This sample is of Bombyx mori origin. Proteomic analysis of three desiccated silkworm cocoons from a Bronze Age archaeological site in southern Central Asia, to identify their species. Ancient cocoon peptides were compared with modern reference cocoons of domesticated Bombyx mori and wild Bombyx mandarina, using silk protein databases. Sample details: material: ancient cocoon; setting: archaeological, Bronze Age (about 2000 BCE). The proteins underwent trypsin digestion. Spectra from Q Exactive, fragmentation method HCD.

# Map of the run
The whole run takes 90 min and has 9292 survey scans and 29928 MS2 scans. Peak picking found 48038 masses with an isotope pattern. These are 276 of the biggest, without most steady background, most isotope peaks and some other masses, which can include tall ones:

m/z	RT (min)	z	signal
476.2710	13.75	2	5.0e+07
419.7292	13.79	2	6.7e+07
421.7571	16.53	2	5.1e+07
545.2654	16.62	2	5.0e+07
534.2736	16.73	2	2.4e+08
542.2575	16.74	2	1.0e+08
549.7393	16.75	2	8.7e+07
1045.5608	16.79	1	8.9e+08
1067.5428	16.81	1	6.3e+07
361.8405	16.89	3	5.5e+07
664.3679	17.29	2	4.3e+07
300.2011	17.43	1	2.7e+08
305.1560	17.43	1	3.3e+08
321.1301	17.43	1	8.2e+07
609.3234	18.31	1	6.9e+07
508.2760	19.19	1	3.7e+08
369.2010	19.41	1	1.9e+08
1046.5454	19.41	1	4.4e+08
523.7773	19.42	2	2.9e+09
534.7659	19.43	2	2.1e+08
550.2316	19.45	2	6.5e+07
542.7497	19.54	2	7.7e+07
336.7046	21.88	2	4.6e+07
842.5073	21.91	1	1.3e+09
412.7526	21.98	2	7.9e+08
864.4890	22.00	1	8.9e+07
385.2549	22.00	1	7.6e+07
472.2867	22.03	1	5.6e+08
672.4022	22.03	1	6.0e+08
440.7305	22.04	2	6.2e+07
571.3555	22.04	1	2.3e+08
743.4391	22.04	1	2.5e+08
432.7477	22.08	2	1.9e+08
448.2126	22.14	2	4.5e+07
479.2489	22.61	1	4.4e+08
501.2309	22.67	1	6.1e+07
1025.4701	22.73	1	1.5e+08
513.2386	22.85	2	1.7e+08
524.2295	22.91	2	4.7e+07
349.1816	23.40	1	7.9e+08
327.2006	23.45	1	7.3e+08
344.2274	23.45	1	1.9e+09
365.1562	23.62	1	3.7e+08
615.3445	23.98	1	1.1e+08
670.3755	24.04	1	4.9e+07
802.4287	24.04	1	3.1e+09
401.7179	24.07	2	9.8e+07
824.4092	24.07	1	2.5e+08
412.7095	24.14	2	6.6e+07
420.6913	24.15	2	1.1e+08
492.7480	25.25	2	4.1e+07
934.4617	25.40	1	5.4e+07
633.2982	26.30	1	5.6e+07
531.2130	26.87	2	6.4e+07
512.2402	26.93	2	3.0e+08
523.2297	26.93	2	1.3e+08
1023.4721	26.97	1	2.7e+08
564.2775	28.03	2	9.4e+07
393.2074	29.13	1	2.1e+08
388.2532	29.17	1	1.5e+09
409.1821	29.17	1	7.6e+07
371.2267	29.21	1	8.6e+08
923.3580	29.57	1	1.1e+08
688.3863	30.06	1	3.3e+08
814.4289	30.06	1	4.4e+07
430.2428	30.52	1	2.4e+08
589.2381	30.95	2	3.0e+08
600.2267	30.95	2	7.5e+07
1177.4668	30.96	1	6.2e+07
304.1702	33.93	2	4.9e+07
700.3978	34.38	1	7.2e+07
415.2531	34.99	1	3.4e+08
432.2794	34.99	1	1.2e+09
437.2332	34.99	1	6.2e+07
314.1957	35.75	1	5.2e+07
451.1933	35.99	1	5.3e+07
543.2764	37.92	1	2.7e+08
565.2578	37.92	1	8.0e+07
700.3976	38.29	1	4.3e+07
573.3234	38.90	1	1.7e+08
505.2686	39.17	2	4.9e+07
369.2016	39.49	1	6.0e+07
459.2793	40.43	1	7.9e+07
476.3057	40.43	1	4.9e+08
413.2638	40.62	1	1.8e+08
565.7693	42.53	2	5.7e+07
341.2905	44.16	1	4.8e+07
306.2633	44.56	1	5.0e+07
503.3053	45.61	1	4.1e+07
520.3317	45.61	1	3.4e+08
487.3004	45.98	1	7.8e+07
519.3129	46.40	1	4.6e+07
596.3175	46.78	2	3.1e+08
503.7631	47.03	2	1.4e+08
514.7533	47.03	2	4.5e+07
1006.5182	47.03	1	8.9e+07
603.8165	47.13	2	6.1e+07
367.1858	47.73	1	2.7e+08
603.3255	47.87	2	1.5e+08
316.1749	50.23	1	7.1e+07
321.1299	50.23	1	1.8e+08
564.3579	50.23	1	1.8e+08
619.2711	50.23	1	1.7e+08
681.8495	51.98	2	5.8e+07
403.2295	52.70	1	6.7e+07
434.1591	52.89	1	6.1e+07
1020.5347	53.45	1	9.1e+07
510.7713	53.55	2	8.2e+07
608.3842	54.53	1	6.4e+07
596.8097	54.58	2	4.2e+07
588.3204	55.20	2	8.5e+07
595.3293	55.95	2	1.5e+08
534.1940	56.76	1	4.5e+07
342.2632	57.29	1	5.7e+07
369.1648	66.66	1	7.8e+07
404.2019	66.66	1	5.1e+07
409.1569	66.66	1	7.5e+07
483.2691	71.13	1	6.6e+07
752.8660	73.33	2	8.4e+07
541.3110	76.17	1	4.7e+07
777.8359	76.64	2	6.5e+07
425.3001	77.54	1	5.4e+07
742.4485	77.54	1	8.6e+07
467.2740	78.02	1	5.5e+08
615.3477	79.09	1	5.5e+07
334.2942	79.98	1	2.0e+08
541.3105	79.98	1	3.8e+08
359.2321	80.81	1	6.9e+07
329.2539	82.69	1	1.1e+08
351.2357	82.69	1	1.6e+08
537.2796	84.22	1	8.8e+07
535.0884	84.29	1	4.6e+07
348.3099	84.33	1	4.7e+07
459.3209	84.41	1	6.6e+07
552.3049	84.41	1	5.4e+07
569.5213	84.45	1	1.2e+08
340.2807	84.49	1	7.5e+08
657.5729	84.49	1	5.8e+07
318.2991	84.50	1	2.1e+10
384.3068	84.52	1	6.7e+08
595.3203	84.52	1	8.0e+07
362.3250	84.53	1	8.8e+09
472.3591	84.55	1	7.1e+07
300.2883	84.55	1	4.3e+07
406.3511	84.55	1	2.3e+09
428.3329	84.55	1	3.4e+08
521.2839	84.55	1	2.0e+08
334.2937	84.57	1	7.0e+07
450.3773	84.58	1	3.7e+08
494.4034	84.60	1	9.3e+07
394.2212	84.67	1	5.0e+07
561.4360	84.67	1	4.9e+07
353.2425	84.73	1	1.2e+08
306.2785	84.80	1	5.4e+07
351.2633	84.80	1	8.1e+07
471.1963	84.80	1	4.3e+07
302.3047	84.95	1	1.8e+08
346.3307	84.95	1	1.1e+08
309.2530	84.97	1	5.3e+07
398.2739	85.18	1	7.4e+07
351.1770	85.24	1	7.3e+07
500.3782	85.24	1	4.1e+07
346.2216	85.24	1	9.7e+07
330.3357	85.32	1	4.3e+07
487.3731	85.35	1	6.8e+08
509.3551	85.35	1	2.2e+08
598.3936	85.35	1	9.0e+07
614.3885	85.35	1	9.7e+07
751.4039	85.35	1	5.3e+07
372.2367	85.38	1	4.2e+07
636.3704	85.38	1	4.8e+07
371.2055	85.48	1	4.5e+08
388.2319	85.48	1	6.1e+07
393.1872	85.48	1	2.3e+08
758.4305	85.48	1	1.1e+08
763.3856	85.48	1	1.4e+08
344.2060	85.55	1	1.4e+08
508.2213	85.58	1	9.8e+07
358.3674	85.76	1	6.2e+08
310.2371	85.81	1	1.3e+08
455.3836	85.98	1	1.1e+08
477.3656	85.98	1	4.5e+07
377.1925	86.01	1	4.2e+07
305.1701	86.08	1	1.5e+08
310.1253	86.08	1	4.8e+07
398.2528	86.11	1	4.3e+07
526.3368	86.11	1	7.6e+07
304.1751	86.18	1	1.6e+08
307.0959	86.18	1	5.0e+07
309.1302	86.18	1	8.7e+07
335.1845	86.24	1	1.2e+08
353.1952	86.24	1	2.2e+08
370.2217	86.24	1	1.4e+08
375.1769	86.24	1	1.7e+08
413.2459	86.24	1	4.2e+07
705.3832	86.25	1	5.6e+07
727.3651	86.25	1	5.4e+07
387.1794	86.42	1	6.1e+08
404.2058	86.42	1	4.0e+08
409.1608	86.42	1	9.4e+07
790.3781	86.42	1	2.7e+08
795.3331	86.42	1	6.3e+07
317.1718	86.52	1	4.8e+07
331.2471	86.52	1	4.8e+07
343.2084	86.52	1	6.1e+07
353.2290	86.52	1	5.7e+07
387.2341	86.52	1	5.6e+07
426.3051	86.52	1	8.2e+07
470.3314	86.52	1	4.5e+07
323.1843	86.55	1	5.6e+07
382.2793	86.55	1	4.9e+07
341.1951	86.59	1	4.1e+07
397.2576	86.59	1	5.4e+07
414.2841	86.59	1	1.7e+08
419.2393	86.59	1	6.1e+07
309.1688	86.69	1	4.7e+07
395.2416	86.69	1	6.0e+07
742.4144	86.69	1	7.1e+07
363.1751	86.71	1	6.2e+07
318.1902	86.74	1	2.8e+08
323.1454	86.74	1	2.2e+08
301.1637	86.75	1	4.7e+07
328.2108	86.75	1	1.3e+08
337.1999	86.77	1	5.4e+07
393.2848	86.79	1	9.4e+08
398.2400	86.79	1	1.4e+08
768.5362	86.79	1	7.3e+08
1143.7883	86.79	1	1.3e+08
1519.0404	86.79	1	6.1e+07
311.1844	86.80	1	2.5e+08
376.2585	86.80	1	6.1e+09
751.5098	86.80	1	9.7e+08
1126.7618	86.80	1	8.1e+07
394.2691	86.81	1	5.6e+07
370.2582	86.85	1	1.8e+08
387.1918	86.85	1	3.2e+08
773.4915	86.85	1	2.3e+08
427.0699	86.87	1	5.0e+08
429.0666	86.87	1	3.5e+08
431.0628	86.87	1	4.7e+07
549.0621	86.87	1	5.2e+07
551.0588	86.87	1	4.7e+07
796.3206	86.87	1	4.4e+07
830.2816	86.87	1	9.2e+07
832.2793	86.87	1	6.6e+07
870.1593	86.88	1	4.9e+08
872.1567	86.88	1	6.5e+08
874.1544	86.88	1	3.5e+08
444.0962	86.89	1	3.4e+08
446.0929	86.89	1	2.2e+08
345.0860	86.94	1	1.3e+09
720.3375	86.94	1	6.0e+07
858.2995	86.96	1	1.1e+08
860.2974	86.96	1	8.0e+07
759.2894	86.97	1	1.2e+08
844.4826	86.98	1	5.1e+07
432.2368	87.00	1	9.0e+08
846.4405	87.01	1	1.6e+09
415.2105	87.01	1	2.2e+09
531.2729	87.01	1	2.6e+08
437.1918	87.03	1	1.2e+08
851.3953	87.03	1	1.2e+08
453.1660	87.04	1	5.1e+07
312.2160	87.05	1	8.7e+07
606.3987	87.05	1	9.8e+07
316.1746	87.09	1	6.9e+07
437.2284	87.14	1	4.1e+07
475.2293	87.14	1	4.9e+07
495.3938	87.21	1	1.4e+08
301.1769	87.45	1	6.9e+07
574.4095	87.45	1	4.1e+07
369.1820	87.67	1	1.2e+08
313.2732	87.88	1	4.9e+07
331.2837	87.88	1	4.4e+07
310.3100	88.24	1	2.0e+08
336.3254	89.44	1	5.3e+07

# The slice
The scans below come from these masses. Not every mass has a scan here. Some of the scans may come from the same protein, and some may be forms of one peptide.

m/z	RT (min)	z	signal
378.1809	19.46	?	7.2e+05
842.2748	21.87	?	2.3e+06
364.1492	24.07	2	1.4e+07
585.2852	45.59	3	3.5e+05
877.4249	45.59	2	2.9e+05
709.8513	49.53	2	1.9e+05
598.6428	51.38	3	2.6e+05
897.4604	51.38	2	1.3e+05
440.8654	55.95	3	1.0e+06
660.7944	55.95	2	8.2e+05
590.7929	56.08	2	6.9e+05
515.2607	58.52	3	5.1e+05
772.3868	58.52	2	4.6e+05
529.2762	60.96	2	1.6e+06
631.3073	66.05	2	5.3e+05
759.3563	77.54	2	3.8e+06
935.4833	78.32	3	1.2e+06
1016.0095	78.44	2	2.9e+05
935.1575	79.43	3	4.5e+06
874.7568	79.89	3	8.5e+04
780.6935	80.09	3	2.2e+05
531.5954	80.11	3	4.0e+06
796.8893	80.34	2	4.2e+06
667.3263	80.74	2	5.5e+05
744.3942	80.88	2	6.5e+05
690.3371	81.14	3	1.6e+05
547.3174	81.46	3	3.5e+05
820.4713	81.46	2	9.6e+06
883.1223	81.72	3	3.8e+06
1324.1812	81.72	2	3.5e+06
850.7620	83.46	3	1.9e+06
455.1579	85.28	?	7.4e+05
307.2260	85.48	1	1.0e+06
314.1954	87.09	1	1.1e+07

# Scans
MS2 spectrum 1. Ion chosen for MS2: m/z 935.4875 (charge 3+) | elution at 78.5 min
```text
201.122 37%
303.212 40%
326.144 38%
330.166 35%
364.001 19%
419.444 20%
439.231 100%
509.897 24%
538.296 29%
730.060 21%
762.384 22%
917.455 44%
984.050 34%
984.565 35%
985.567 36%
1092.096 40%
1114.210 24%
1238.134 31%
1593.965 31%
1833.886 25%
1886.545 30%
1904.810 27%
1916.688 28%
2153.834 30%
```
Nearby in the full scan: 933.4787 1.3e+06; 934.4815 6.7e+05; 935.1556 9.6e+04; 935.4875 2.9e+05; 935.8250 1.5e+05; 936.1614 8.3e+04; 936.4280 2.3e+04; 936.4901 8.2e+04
Candidates: {"SLEYESQ(deam)GQGSIVQNVVNNLIIDKR": "65%", "SLEYESQGQGSIVQN(deam)VVNNLIIDKR": "10%", "SLEYESQGQGSIVQNVVNNLIIDKR with an M+1 precursor": "5%"}
Peak annotations (top candidate): {"303.21": "y2", "985.57": "y8", "984.05": "y18(2+)", "1092.10": "y20(2+)", "1238.13": "y22(2+)", "201.12": "b2", "330.17": "b3"}

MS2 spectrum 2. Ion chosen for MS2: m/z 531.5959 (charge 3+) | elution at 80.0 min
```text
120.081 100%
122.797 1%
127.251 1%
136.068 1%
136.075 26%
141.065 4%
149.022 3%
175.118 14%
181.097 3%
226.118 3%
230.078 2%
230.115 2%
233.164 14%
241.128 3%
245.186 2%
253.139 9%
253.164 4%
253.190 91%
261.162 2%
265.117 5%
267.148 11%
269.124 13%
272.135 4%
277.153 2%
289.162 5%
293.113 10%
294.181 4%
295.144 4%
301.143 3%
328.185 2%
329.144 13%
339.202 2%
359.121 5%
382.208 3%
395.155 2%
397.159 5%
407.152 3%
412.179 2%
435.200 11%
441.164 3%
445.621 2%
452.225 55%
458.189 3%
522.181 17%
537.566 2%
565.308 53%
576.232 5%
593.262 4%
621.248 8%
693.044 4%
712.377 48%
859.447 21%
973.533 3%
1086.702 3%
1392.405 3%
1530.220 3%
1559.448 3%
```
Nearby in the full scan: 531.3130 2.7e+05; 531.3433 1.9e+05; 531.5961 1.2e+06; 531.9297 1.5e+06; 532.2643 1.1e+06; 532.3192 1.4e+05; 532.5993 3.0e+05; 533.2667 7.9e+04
Candidates: {"YENDVLFFIYNR": "99%"}
Peak annotations: {"175.12": "y1", "289.16": "y2", "452.23": "y3", "565.31": "y4", "712.38": "y5", "859.45": "y6", "293.11": "b2", "407.15": "b3", "522.18": "b4", "621.25": "b5", "272.14": "y2-NH3", "435.20": "y3-NH3", "265.12": "a2", "230.08": "internal ND", "267.15": "internal FF-CO", "277.15": "internal IY", "295.14": "internal FF", "328.19": "internal DVL", "329.14": "internal NDV", "359.12": "internal END", "458.19": "internal ENDV", "120.08": "immonium F", "136.08": "immonium Y"}

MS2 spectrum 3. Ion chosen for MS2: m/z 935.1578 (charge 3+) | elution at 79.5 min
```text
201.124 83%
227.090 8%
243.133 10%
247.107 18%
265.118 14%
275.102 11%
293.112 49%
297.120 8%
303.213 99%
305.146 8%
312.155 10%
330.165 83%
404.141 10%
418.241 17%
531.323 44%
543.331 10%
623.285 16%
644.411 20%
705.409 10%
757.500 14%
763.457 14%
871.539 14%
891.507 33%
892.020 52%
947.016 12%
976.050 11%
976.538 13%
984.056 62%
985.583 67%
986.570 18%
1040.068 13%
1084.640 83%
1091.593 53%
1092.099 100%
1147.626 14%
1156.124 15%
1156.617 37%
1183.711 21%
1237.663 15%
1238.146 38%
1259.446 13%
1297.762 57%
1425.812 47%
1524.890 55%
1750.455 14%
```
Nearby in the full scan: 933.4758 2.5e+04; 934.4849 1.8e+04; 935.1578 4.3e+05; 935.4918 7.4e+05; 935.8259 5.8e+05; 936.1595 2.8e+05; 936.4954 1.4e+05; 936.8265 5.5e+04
Candidates: {"SLEYESQGQGSIVQNVVNNLIIDKR": "99%"}
Peak annotations: {"303.21": "y2", "418.24": "y3", "531.32": "y4", "644.41": "y5", "757.50": "y6", "871.54": "y7", "985.58": "y8", "1084.64": "y9", "1183.71": "y10", "1297.76": "y11", "1425.81": "y12", "1524.89": "y13", "891.51": "y16(2+)", "984.06": "y18(2+)", "1091.59": "y20(2+)", "1156.12": "y21(2+)", "1237.66": "y22(2+)", "201.12": "b2", "330.17": "b3", "947.02": "y17-NH3(2+)", "1147.63": "y21-NH3(2+)", "312.16": "b3-H2O", "243.13": "internal LE", "265.12": "internal EY-CO", "275.10": "internal EY-H2O", "293.11": "internal EY", "1092.10": "y20(2+) M+1", "1156.62": "y21(2+) M+1"}

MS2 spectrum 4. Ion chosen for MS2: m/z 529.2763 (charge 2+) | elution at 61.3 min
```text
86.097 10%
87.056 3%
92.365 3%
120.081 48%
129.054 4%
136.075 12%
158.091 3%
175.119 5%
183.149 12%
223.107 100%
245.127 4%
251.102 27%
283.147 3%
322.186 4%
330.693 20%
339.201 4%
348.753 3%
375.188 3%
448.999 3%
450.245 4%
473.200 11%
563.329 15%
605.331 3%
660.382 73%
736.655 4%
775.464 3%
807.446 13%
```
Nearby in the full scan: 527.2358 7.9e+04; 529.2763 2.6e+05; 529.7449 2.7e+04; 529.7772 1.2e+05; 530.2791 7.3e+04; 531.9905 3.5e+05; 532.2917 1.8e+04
Candidates: {"SYFPIQFR": "99%"}
Peak annotations: {"175.12": "y1", "322.19": "y2", "450.25": "y3", "563.33": "y4", "660.38": "y5", "330.69": "y5(2+)", "807.45": "y6", "251.10": "b2", "158.09": "y1-NH3", "223.11": "a2", "245.13": "internal FP", "339.20": "internal PIQ", "86.10": "immonium L/I", "120.08": "immonium F", "136.08": "immonium Y"}

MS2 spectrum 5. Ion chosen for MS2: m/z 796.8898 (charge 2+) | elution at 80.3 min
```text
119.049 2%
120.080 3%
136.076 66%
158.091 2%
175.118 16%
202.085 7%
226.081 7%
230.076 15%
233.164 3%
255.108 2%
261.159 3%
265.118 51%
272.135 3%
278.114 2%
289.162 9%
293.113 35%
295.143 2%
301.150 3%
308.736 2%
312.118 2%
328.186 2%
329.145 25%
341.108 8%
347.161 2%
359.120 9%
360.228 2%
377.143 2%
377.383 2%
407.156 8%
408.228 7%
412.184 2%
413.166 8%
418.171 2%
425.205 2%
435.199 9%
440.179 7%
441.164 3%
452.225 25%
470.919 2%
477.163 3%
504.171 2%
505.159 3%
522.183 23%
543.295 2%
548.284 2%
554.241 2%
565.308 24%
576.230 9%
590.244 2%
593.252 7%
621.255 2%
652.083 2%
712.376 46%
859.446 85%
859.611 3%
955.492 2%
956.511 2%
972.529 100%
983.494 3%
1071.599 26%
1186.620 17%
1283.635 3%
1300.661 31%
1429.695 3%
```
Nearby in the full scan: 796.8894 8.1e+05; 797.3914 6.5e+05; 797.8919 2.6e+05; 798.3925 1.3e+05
Same neutral mass as scan 2, in a different charge state and at about the same time. Recurring here: scan 2's b4, b5, y1, y2, y3, y4, y5 and y6.
Candidates: {"YENDVLFFIYNR": "99%"}
Peak annotations: {"175.12": "y1", "289.16": "y2", "452.23": "y3", "565.31": "y4", "712.38": "y5", "859.45": "y6", "972.53": "y7", "1071.60": "y8", "1186.62": "y9", "1300.66": "y10", "1429.70": "y11", "293.11": "b2", "407.16": "b3", "522.18": "b4", "621.26": "b5", "158.09": "y1-NH3", "272.14": "y2-NH3", "435.20": "y3-NH3", "548.28": "y4-NH3", "1283.64": "y10-NH3", "504.17": "b4-H2O", "505.16": "b4-NH3", "265.12": "a2", "593.25": "a5", "230.08": "internal ND", "233.16": "internal LF-CO", "261.16": "internal LF", "278.11": "internal YN", "295.14": "internal FF", "328.19": "internal DVL", "329.15": "internal NDV", "341.11": "internal END-H2O", "359.12": "internal END", "360.23": "internal VLF", "408.23": "internal LFF", "120.08": "immonium F", "136.08": "immonium Y"}

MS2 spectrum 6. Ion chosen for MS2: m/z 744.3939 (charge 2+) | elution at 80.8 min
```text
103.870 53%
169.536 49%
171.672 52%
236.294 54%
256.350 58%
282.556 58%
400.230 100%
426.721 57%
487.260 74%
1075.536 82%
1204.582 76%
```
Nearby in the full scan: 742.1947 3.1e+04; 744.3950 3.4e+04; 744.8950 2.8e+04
Candidates: {"GLLEDVFNLSPAGR": "90%"}
Peak annotations: {"400.23": "y4", "487.26": "y5", "1075.54": "y10", "1204.58": "y11"}

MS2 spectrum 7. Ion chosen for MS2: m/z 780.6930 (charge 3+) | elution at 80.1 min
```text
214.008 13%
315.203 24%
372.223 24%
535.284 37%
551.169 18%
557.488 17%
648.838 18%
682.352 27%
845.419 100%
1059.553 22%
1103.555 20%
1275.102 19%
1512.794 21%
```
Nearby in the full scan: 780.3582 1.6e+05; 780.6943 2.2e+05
Candidates: {"DAQQIMLDYSDNVYFYGPAK with an M+2 precursor": "75%", "DAQQIMLDYSDN(deam)VYFYGPAK with an M+1 precursor": "10%"}
Peak annotations (top candidate): {"315.20": "y3", "372.22": "y4", "535.28": "y5", "682.35": "y6", "845.42": "y7"}

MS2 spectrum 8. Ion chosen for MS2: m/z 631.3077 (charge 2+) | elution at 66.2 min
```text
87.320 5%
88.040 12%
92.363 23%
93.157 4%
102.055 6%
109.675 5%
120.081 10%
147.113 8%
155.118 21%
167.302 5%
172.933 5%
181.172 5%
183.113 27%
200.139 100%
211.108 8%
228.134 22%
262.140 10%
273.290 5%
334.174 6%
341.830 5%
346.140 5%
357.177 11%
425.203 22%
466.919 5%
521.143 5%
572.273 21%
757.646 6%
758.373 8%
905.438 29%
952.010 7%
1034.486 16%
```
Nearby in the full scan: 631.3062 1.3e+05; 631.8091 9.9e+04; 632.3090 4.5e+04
Candidates: {"NLEFSVFYDK": "99%"}
Peak annotations: {"147.11": "y1", "262.14": "y2", "425.20": "y3", "572.27": "y4", "758.37": "y6", "905.44": "y7", "1034.49": "y8", "228.13": "b2", "357.18": "b3", "211.11": "b2-NH3", "200.14": "a2", "334.17": "internal FSV", "88.04": "immonium D", "102.06": "immonium E", "120.08": "immonium F"}

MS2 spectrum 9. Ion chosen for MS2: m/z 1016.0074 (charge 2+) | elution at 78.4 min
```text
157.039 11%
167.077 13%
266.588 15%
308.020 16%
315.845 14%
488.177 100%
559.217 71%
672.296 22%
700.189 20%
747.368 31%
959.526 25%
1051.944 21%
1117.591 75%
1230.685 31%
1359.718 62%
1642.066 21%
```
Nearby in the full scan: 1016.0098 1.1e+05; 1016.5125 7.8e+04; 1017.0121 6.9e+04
Candidates: {"(pyro)-QFNDALELGTIVNASGDRK": "90%"}
Peak annotations: {"747.37": "y7", "959.53": "y9", "1117.59": "y11", "1230.69": "y12", "1359.72": "y13", "488.18": "b4", "559.22": "b5", "672.30": "b6"}

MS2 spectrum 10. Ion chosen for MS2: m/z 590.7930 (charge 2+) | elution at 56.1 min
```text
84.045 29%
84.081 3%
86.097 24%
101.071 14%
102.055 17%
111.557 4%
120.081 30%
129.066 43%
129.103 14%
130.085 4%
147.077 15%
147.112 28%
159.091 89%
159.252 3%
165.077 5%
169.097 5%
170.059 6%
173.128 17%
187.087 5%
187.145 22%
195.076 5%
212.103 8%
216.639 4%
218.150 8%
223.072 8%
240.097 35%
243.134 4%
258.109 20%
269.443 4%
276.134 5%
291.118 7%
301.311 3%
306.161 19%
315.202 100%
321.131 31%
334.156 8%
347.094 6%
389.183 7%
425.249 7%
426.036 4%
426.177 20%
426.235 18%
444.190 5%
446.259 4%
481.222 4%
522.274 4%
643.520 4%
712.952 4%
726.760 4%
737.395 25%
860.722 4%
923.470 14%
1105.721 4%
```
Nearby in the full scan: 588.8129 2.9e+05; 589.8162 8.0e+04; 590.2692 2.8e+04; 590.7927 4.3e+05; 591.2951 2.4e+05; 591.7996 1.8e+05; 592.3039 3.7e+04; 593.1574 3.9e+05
Candidates: {"EQWFFQPAK": "98%"}
Peak annotations: {"147.11": "y1", "218.15": "y2", "315.20": "y3", "737.40": "y6", "923.47": "y7", "258.11": "b2", "444.19": "b3", "129.10": "y1-H2O", "130.09": "y1-NH3", "425.25": "y4-H2O", "426.24": "y4-NH3", "240.10": "b2-H2O", "426.18": "b3-H2O", "102.06": "a1", "169.10": "internal PA", "276.13": "internal FQ", "306.16": "internal WF-CO", "334.16": "internal WF", "481.22": "internal WFF", "84.05": "immonium E-H2O", "84.08": "immonium K-NH3", "101.07": "immonium Q", "120.08": "immonium F", "159.09": "immonium W"}

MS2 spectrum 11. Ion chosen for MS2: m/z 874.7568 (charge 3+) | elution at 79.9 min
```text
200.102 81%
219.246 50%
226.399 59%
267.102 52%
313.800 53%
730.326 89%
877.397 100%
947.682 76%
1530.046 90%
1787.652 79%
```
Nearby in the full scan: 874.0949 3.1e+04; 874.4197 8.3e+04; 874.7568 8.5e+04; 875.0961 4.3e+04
Candidates: {"AQWTLQPAKYDN(deam)DVLFFMYNR with an M+1 precursor": "30%", "AQWTLQPAKYDNDVLFFMYNR with an M+2 precursor": "20%", "AQWTLQ(deam)PAKYDNDVLFFMYNR with an M+1 precursor": "5%"}
Peak annotations (top candidate): {"730.33": "y5", "877.40": "y6", "200.10": "b2"}

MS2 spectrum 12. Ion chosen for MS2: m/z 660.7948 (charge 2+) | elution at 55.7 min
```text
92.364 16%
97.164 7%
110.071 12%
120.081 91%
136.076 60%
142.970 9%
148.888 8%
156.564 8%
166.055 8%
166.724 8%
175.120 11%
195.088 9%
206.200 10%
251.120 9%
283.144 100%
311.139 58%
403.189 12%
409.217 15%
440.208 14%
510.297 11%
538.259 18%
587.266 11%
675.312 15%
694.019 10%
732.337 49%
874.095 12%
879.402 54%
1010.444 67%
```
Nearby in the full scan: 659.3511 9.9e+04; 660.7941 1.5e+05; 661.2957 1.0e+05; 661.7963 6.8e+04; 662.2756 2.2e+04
Candidates: {"FYMFGHEFSR": "99%"}
Peak annotations: {"175.12": "y1", "409.22": "y3", "538.26": "y4", "675.31": "y5", "732.34": "y6", "879.40": "y7", "440.21": "y7(2+)", "1010.44": "y8", "587.27": "y9(2+)", "311.14": "b2", "283.14": "a2", "195.09": "internal GH", "110.07": "immonium H", "120.08": "immonium F", "136.08": "immonium Y"}

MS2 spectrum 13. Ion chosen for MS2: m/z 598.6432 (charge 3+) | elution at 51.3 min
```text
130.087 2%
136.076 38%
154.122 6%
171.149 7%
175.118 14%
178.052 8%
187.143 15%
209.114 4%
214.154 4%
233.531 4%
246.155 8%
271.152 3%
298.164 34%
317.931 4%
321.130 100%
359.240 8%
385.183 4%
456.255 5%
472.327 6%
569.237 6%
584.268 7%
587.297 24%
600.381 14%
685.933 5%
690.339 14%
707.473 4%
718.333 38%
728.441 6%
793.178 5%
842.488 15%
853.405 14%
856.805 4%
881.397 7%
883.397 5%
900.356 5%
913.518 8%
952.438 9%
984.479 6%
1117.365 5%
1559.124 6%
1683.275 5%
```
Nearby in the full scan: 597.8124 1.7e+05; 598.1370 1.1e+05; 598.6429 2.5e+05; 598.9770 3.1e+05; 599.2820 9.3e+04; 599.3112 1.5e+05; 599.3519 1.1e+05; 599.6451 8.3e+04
Candidates: {"RGEIMMYANQQLLAR": "99%"}
Peak annotations: {"175.12": "y1", "246.16": "y2", "359.24": "y3", "472.33": "y4", "600.38": "y5", "728.44": "y6", "842.49": "y7", "913.52": "y8", "456.26": "b4", "587.30": "b5", "718.33": "b6", "881.40": "b7", "952.44": "b8", "690.34": "a6", "853.41": "a7", "136.08": "immonium Y"}

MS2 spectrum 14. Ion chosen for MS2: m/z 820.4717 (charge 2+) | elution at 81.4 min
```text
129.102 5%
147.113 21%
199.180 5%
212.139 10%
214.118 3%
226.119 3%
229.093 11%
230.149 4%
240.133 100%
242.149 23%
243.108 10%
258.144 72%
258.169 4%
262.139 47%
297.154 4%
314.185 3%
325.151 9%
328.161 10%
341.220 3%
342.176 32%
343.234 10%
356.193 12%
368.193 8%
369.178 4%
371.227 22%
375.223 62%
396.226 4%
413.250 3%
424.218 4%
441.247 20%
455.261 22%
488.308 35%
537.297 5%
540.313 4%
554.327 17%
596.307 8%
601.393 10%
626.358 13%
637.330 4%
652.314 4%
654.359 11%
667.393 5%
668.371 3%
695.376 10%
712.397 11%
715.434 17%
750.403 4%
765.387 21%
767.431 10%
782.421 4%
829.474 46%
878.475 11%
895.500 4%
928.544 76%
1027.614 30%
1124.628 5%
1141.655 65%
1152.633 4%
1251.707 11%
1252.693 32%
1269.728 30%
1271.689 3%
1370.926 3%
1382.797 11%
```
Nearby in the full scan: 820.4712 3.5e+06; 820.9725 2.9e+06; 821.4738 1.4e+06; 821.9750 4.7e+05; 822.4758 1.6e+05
Candidates: {"GSIIQNVVNNLIIDK": "99%"}
Peak annotations: {"147.11": "y1", "262.14": "y2", "375.22": "y3", "488.31": "y4", "601.39": "y5", "715.43": "y6", "829.47": "y7", "928.54": "y8", "1027.61": "y9", "1141.66": "y10", "1382.80": "y12", "258.14": "b3", "371.23": "b4", "712.40": "b7", "1152.63": "b11", "129.10": "y1-H2O", "1124.63": "y10-NH3", "1251.71": "y11-H2O", "1252.69": "y11-NH3", "626.36": "y11-H2O(2+)", "240.13": "b3-H2O", "596.31": "b6-NH3", "695.38": "b7-NH3", "230.15": "a3", "343.23": "a4", "214.12": "internal NV", "229.09": "internal NN", "242.15": "internal IQ", "243.11": "internal QN", "328.16": "internal VNN", "341.22": "internal NLI", "342.18": "internal QNV", "356.19": "internal IQN", "441.25": "internal QNVV", "455.26": "internal IQNV"}

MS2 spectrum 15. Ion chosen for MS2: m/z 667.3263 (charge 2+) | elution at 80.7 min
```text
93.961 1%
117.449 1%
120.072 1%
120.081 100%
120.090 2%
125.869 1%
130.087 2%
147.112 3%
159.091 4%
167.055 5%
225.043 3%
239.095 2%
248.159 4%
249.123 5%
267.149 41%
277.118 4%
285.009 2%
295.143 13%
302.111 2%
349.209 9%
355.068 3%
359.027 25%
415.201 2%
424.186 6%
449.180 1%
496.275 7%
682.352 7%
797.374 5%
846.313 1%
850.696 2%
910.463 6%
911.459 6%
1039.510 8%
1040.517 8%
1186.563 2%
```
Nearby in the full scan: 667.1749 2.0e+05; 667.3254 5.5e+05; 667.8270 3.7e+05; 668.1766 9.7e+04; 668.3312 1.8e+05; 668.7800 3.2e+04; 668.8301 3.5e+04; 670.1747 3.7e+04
Candidates: {"FFELDWFTTK": "99%"}
Peak annotations: {"147.11": "y1", "248.16": "y2", "349.21": "y3", "496.28": "y4", "682.35": "y5", "797.37": "y6", "910.46": "y7", "1039.51": "y8", "1186.56": "y9", "295.14": "b2", "424.19": "b3", "130.09": "y1-NH3", "267.15": "a2", "249.12": "internal FT", "277.12": "internal FE", "302.11": "internal DW", "449.18": "internal DWF", "120.08": "immonium F", "159.09": "immonium W", "911.46": "y7 M+1", "1040.52": "y8 M+1"}

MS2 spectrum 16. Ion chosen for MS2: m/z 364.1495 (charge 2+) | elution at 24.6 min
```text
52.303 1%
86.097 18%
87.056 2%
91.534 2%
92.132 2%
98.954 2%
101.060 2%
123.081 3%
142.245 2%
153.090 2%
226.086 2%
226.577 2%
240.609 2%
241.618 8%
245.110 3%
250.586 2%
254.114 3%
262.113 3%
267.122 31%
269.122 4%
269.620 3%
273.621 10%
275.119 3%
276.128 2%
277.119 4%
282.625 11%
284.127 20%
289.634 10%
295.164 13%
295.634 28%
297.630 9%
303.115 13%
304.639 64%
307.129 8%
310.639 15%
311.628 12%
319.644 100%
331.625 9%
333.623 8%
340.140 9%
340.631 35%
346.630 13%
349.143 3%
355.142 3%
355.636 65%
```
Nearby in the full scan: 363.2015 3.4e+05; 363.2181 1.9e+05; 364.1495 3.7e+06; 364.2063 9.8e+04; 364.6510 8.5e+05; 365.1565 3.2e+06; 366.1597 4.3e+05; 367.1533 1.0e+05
Candidates: no reliable match

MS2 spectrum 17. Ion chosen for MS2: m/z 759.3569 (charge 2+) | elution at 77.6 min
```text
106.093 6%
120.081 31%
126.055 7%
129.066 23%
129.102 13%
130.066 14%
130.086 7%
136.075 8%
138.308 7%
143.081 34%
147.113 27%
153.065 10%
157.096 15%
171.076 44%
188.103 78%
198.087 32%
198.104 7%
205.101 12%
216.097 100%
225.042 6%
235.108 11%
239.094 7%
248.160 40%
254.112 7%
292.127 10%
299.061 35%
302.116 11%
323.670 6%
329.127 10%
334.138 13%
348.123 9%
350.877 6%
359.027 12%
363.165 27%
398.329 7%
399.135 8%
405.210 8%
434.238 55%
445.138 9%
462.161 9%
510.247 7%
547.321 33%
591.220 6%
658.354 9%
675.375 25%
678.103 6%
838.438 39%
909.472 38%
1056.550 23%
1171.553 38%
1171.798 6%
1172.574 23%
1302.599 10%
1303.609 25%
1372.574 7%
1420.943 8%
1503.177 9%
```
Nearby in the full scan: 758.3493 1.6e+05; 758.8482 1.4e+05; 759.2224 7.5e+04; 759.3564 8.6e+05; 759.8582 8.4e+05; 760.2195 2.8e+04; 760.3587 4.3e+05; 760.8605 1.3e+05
Candidates: {"NTMDFAYQLWTK": "99%"}
Peak annotations: {"147.11": "y1", "248.16": "y2", "434.24": "y3", "547.32": "y4", "675.38": "y5", "838.44": "y6", "909.47": "y7", "1056.55": "y8", "1302.60": "y10", "216.10": "b2", "462.16": "b4", "129.10": "y1-H2O", "130.09": "y1-NH3", "658.35": "y5-NH3", "198.09": "b2-H2O", "329.13": "b3-H2O", "445.14": "b4-NH3", "591.22": "b5-H2O", "188.10": "a2", "235.11": "internal AY", "292.13": "internal YQ", "334.14": "internal DFA", "348.12": "internal TMD", "363.17": "internal AYQ", "405.21": "internal YQL", "120.08": "immonium F", "136.08": "immonium Y"}

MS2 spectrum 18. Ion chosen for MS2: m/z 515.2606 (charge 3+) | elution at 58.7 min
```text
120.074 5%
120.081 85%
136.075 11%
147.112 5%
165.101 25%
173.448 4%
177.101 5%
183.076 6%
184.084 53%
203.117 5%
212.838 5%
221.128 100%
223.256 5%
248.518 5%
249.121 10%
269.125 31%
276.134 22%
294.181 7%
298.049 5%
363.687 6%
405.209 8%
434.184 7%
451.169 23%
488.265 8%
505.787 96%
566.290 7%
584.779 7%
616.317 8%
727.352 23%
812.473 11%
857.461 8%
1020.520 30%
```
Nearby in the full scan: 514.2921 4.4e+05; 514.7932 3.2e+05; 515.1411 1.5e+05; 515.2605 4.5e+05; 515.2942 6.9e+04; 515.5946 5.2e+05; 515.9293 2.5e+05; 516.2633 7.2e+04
Candidates: {"TFFQYLQQGHFK": "99%"}
Peak annotations: {"147.11": "y1", "294.18": "y2", "488.27": "y4", "616.32": "y5", "857.46": "y7", "1020.52": "y8", "249.12": "b2", "727.35": "y6-NH3", "566.29": "y9-NH3(2+)", "221.13": "a2", "276.13": "internal FQ", "405.21": "internal QYL", "120.08": "immonium F", "136.08": "immonium Y"}

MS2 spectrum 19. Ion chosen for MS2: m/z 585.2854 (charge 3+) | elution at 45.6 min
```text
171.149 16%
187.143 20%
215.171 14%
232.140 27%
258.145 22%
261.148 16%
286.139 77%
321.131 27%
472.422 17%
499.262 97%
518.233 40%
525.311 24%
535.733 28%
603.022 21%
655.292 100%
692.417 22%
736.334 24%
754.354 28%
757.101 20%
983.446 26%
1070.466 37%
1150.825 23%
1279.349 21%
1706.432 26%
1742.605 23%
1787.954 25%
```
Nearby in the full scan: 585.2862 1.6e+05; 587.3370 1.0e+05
Candidates: {"DGLALTLSNDVHGNDGR": "90%"}
Peak annotations: {"232.14": "y2", "518.23": "y5", "655.29": "y6", "754.35": "y7", "983.45": "y9", "1070.47": "y10", "535.73": "y10(2+)", "286.14": "b3", "736.33": "y7-H2O", "258.15": "a3"}

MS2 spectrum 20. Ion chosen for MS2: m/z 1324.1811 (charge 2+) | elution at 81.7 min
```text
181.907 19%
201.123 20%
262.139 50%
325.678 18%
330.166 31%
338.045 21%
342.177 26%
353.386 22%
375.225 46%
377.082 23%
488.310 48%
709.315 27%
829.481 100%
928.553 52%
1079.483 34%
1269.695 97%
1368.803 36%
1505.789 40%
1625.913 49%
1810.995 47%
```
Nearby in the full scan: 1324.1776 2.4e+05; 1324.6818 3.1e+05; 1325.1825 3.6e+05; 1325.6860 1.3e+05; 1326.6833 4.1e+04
Compared with scan 3, the neutral mass is about 156.10 Da lighter. Recurring here: that scan's b2 and b3. Shifted by that mass: scan 3's y3 to 262.14 (y2 here), y4 to 375.23 (y3 here), y5 to 488.31 (y4 here), y8 to 829.48 (y7 here), y9 to 928.55 (y8 here).
Candidates: {"SLEYESQGQGSIVQNVVNNLIIDK": "99%"}
Peak annotations: {"262.14": "y2", "375.23": "y3", "488.31": "y4", "829.48": "y7", "928.55": "y8", "1269.70": "y11", "1368.80": "y12", "1625.91": "y15", "1811.00": "y17", "201.12": "b2", "330.17": "b3", "709.32": "b6", "1079.48": "b10", "342.18": "internal VQN"}

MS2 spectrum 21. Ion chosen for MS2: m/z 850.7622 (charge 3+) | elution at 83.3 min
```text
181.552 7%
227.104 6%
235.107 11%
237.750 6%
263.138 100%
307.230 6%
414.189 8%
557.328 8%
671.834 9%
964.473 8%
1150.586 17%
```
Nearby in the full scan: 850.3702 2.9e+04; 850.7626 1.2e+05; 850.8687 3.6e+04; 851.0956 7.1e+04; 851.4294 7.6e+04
Candidates: {"KAVGHDGEVSGLPEIYSWFITPF with an M+1 precursor": "60%"}
Peak annotations: {"263.14": "y2", "1150.59": "b12", "227.10": "internal PE"}

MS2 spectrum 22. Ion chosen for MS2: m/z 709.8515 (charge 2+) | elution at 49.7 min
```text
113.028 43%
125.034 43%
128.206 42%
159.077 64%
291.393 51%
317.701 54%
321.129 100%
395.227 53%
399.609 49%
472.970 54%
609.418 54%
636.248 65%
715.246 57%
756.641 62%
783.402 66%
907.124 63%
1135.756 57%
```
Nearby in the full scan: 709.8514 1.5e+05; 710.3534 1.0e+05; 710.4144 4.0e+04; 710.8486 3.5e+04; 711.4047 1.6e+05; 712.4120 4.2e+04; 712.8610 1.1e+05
Candidates: {"SAISGGYGTMVFTK": "60%"}
Peak annotations: {"395.23": "y3", "783.40": "y7", "159.08": "b2"}

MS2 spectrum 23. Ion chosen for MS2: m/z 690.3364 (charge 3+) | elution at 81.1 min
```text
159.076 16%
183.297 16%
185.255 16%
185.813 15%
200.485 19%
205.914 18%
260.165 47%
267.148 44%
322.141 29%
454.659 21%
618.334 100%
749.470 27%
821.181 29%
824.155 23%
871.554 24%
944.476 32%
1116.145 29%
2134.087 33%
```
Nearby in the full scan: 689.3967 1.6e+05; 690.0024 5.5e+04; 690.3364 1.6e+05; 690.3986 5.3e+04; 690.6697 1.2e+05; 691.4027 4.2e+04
Candidates: {"TGYLPPFNSFYYPFAQR with an M+1 precursor": "90%"}
Peak annotations: {"618.33": "y5", "944.48": "y7", "159.08": "b2", "322.14": "b3"}

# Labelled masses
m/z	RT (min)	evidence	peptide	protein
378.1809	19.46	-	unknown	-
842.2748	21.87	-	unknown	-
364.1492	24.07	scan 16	unknown	-
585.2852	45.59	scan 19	DGLALTLSNDVHGNDGR	30K protein 2 (E5EVW2)
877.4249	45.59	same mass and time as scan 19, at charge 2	DGLALTLSNDVHGNDGR	30K protein 2 (E5EVW2)
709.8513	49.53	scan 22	SAISGGYGTMVFTK (uncertain)	SP1, if the peptide is right
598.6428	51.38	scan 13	RGEIMMYANQQLLAR	SP1
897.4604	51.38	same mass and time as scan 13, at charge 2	RGEIMMYANQQLLAR	SP1
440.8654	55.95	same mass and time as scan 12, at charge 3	FYMFGHEFSR	Antichymotrypsin-1 (Q03383)
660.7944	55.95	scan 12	FYMFGHEFSR	Antichymotrypsin-1 (Q03383)
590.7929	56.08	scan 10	EQWFFQPAK	Low molecular mass lipoprotein PBMHP-12 (P09335)
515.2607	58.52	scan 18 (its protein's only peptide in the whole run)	TFFQYLQQGHFK	Arylphorin (G9I6Y1) (rests on one peptide)
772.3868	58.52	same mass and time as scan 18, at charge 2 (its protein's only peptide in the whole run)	TFFQYLQQGHFK	Arylphorin (G9I6Y1) (rests on one peptide)
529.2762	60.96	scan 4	SYFPIQFR	Low molecular mass lipoprotein PBMHP-6 (P09334)
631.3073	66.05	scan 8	NLEFSVFYDK	SP2
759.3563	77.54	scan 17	NTMDFAYQLWTK	Low molecular mass lipoprotein PBMHP-6 (P09334)
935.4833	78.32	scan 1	SLEYESQ(deam)GQGSIVQNVVNNLIIDKR (modification uncertain)	Low molecular mass lipoprotein PBMHP-12 (P09335)
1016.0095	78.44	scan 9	(pyro)-QFNDALELGTIVNASGDRK	Low molecular mass lipoprotein PBMHP-12 (P09335)
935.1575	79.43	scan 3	SLEYESQGQGSIVQNVVNNLIIDKR	Low molecular mass lipoprotein PBMHP-12 (P09335)
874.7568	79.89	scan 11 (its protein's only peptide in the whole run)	AQWTLQPAKYDN(deam)DVLFFMYNR with an M+1 precursor (only a guess)	30K protein 3 (H9B436), if the peptide is right (rests on one peptide)
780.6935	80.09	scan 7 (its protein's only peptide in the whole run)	DAQQIMLDYSDNVYFYGPAK with an M+2 precursor (uncertain)	Uncharacterized protein (A0A8R2AQY0) (rests on one peptide)
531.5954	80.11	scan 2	YENDVLFFIYNR	Low molecular mass lipoprotein PBMHP-12 (P09335) (or a close relative)
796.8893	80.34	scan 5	YENDVLFFIYNR	Low molecular mass lipoprotein PBMHP-12 (P09335) (or a close relative)
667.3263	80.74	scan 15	FFELDWFTTK	SP2
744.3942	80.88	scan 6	GLLEDVFNLSPAGR	Antichymotrypsin-1 (Q03383)
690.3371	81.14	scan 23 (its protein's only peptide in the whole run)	TGYLPPFNSFYYPFAQR with an M+1 precursor	Arylphorin (G9I6Y1) (rests on one peptide)
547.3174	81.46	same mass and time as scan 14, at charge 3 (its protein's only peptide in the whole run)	GSIIQNVVNNLIIDK	Low molecular mass lipoprotein PBMHPC-23 (P09338) (or a close relative) (rests on one peptide)
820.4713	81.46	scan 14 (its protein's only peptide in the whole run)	GSIIQNVVNNLIIDK	Low molecular mass lipoprotein PBMHPC-23 (P09338) (or a close relative) (rests on one peptide)
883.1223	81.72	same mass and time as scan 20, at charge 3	SLEYESQGQGSIVQNVVNNLIIDK	Low molecular mass lipoprotein PBMHP-12 (P09335)
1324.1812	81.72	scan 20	SLEYESQGQGSIVQNVVNNLIIDK	Low molecular mass lipoprotein PBMHP-12 (P09335)
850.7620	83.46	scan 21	KAVGHDGEVSGLPEIYSWFITPF with an M+1 precursor (uncertain)	a variant or close relative of Low molecular mass lipoprotein PBMHP-12 (P09335), if the peptide is right
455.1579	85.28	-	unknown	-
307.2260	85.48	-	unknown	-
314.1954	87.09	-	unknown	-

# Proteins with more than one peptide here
- Scans 1, 2, 3, 5, 9, 10 and 20: 5 peptides of Low molecular mass lipoprotein PBMHP-12 (P09335). These scans cover residues 53-77 and 203-242 of its 264 residues. 1 of the peptides could also come from a close relative. Scan 21 may belong here too.
- Scans 4 and 17: 2 peptides of Low molecular mass lipoprotein PBMHP-6 (P09334). These scans cover residues 75-86 and 94-101 of its 256 residues.
- Scans 6 and 12: 2 peptides of Antichymotrypsin-1 (Q03383). These scans cover residues 17-26 and 272-285 of its 400 residues.
- Scans 8 and 15: 2 peptides of Sex-specific storage-protein 2 (SP2, P20613). These scans cover residues 94-103 and 549-558 of its 704 residues.
- Scans 18 and 23: 2 peptides of Arylphorin (100862800, G9I6Y1). These scans cover residues 296-312 and 336-347 of its 696 residues.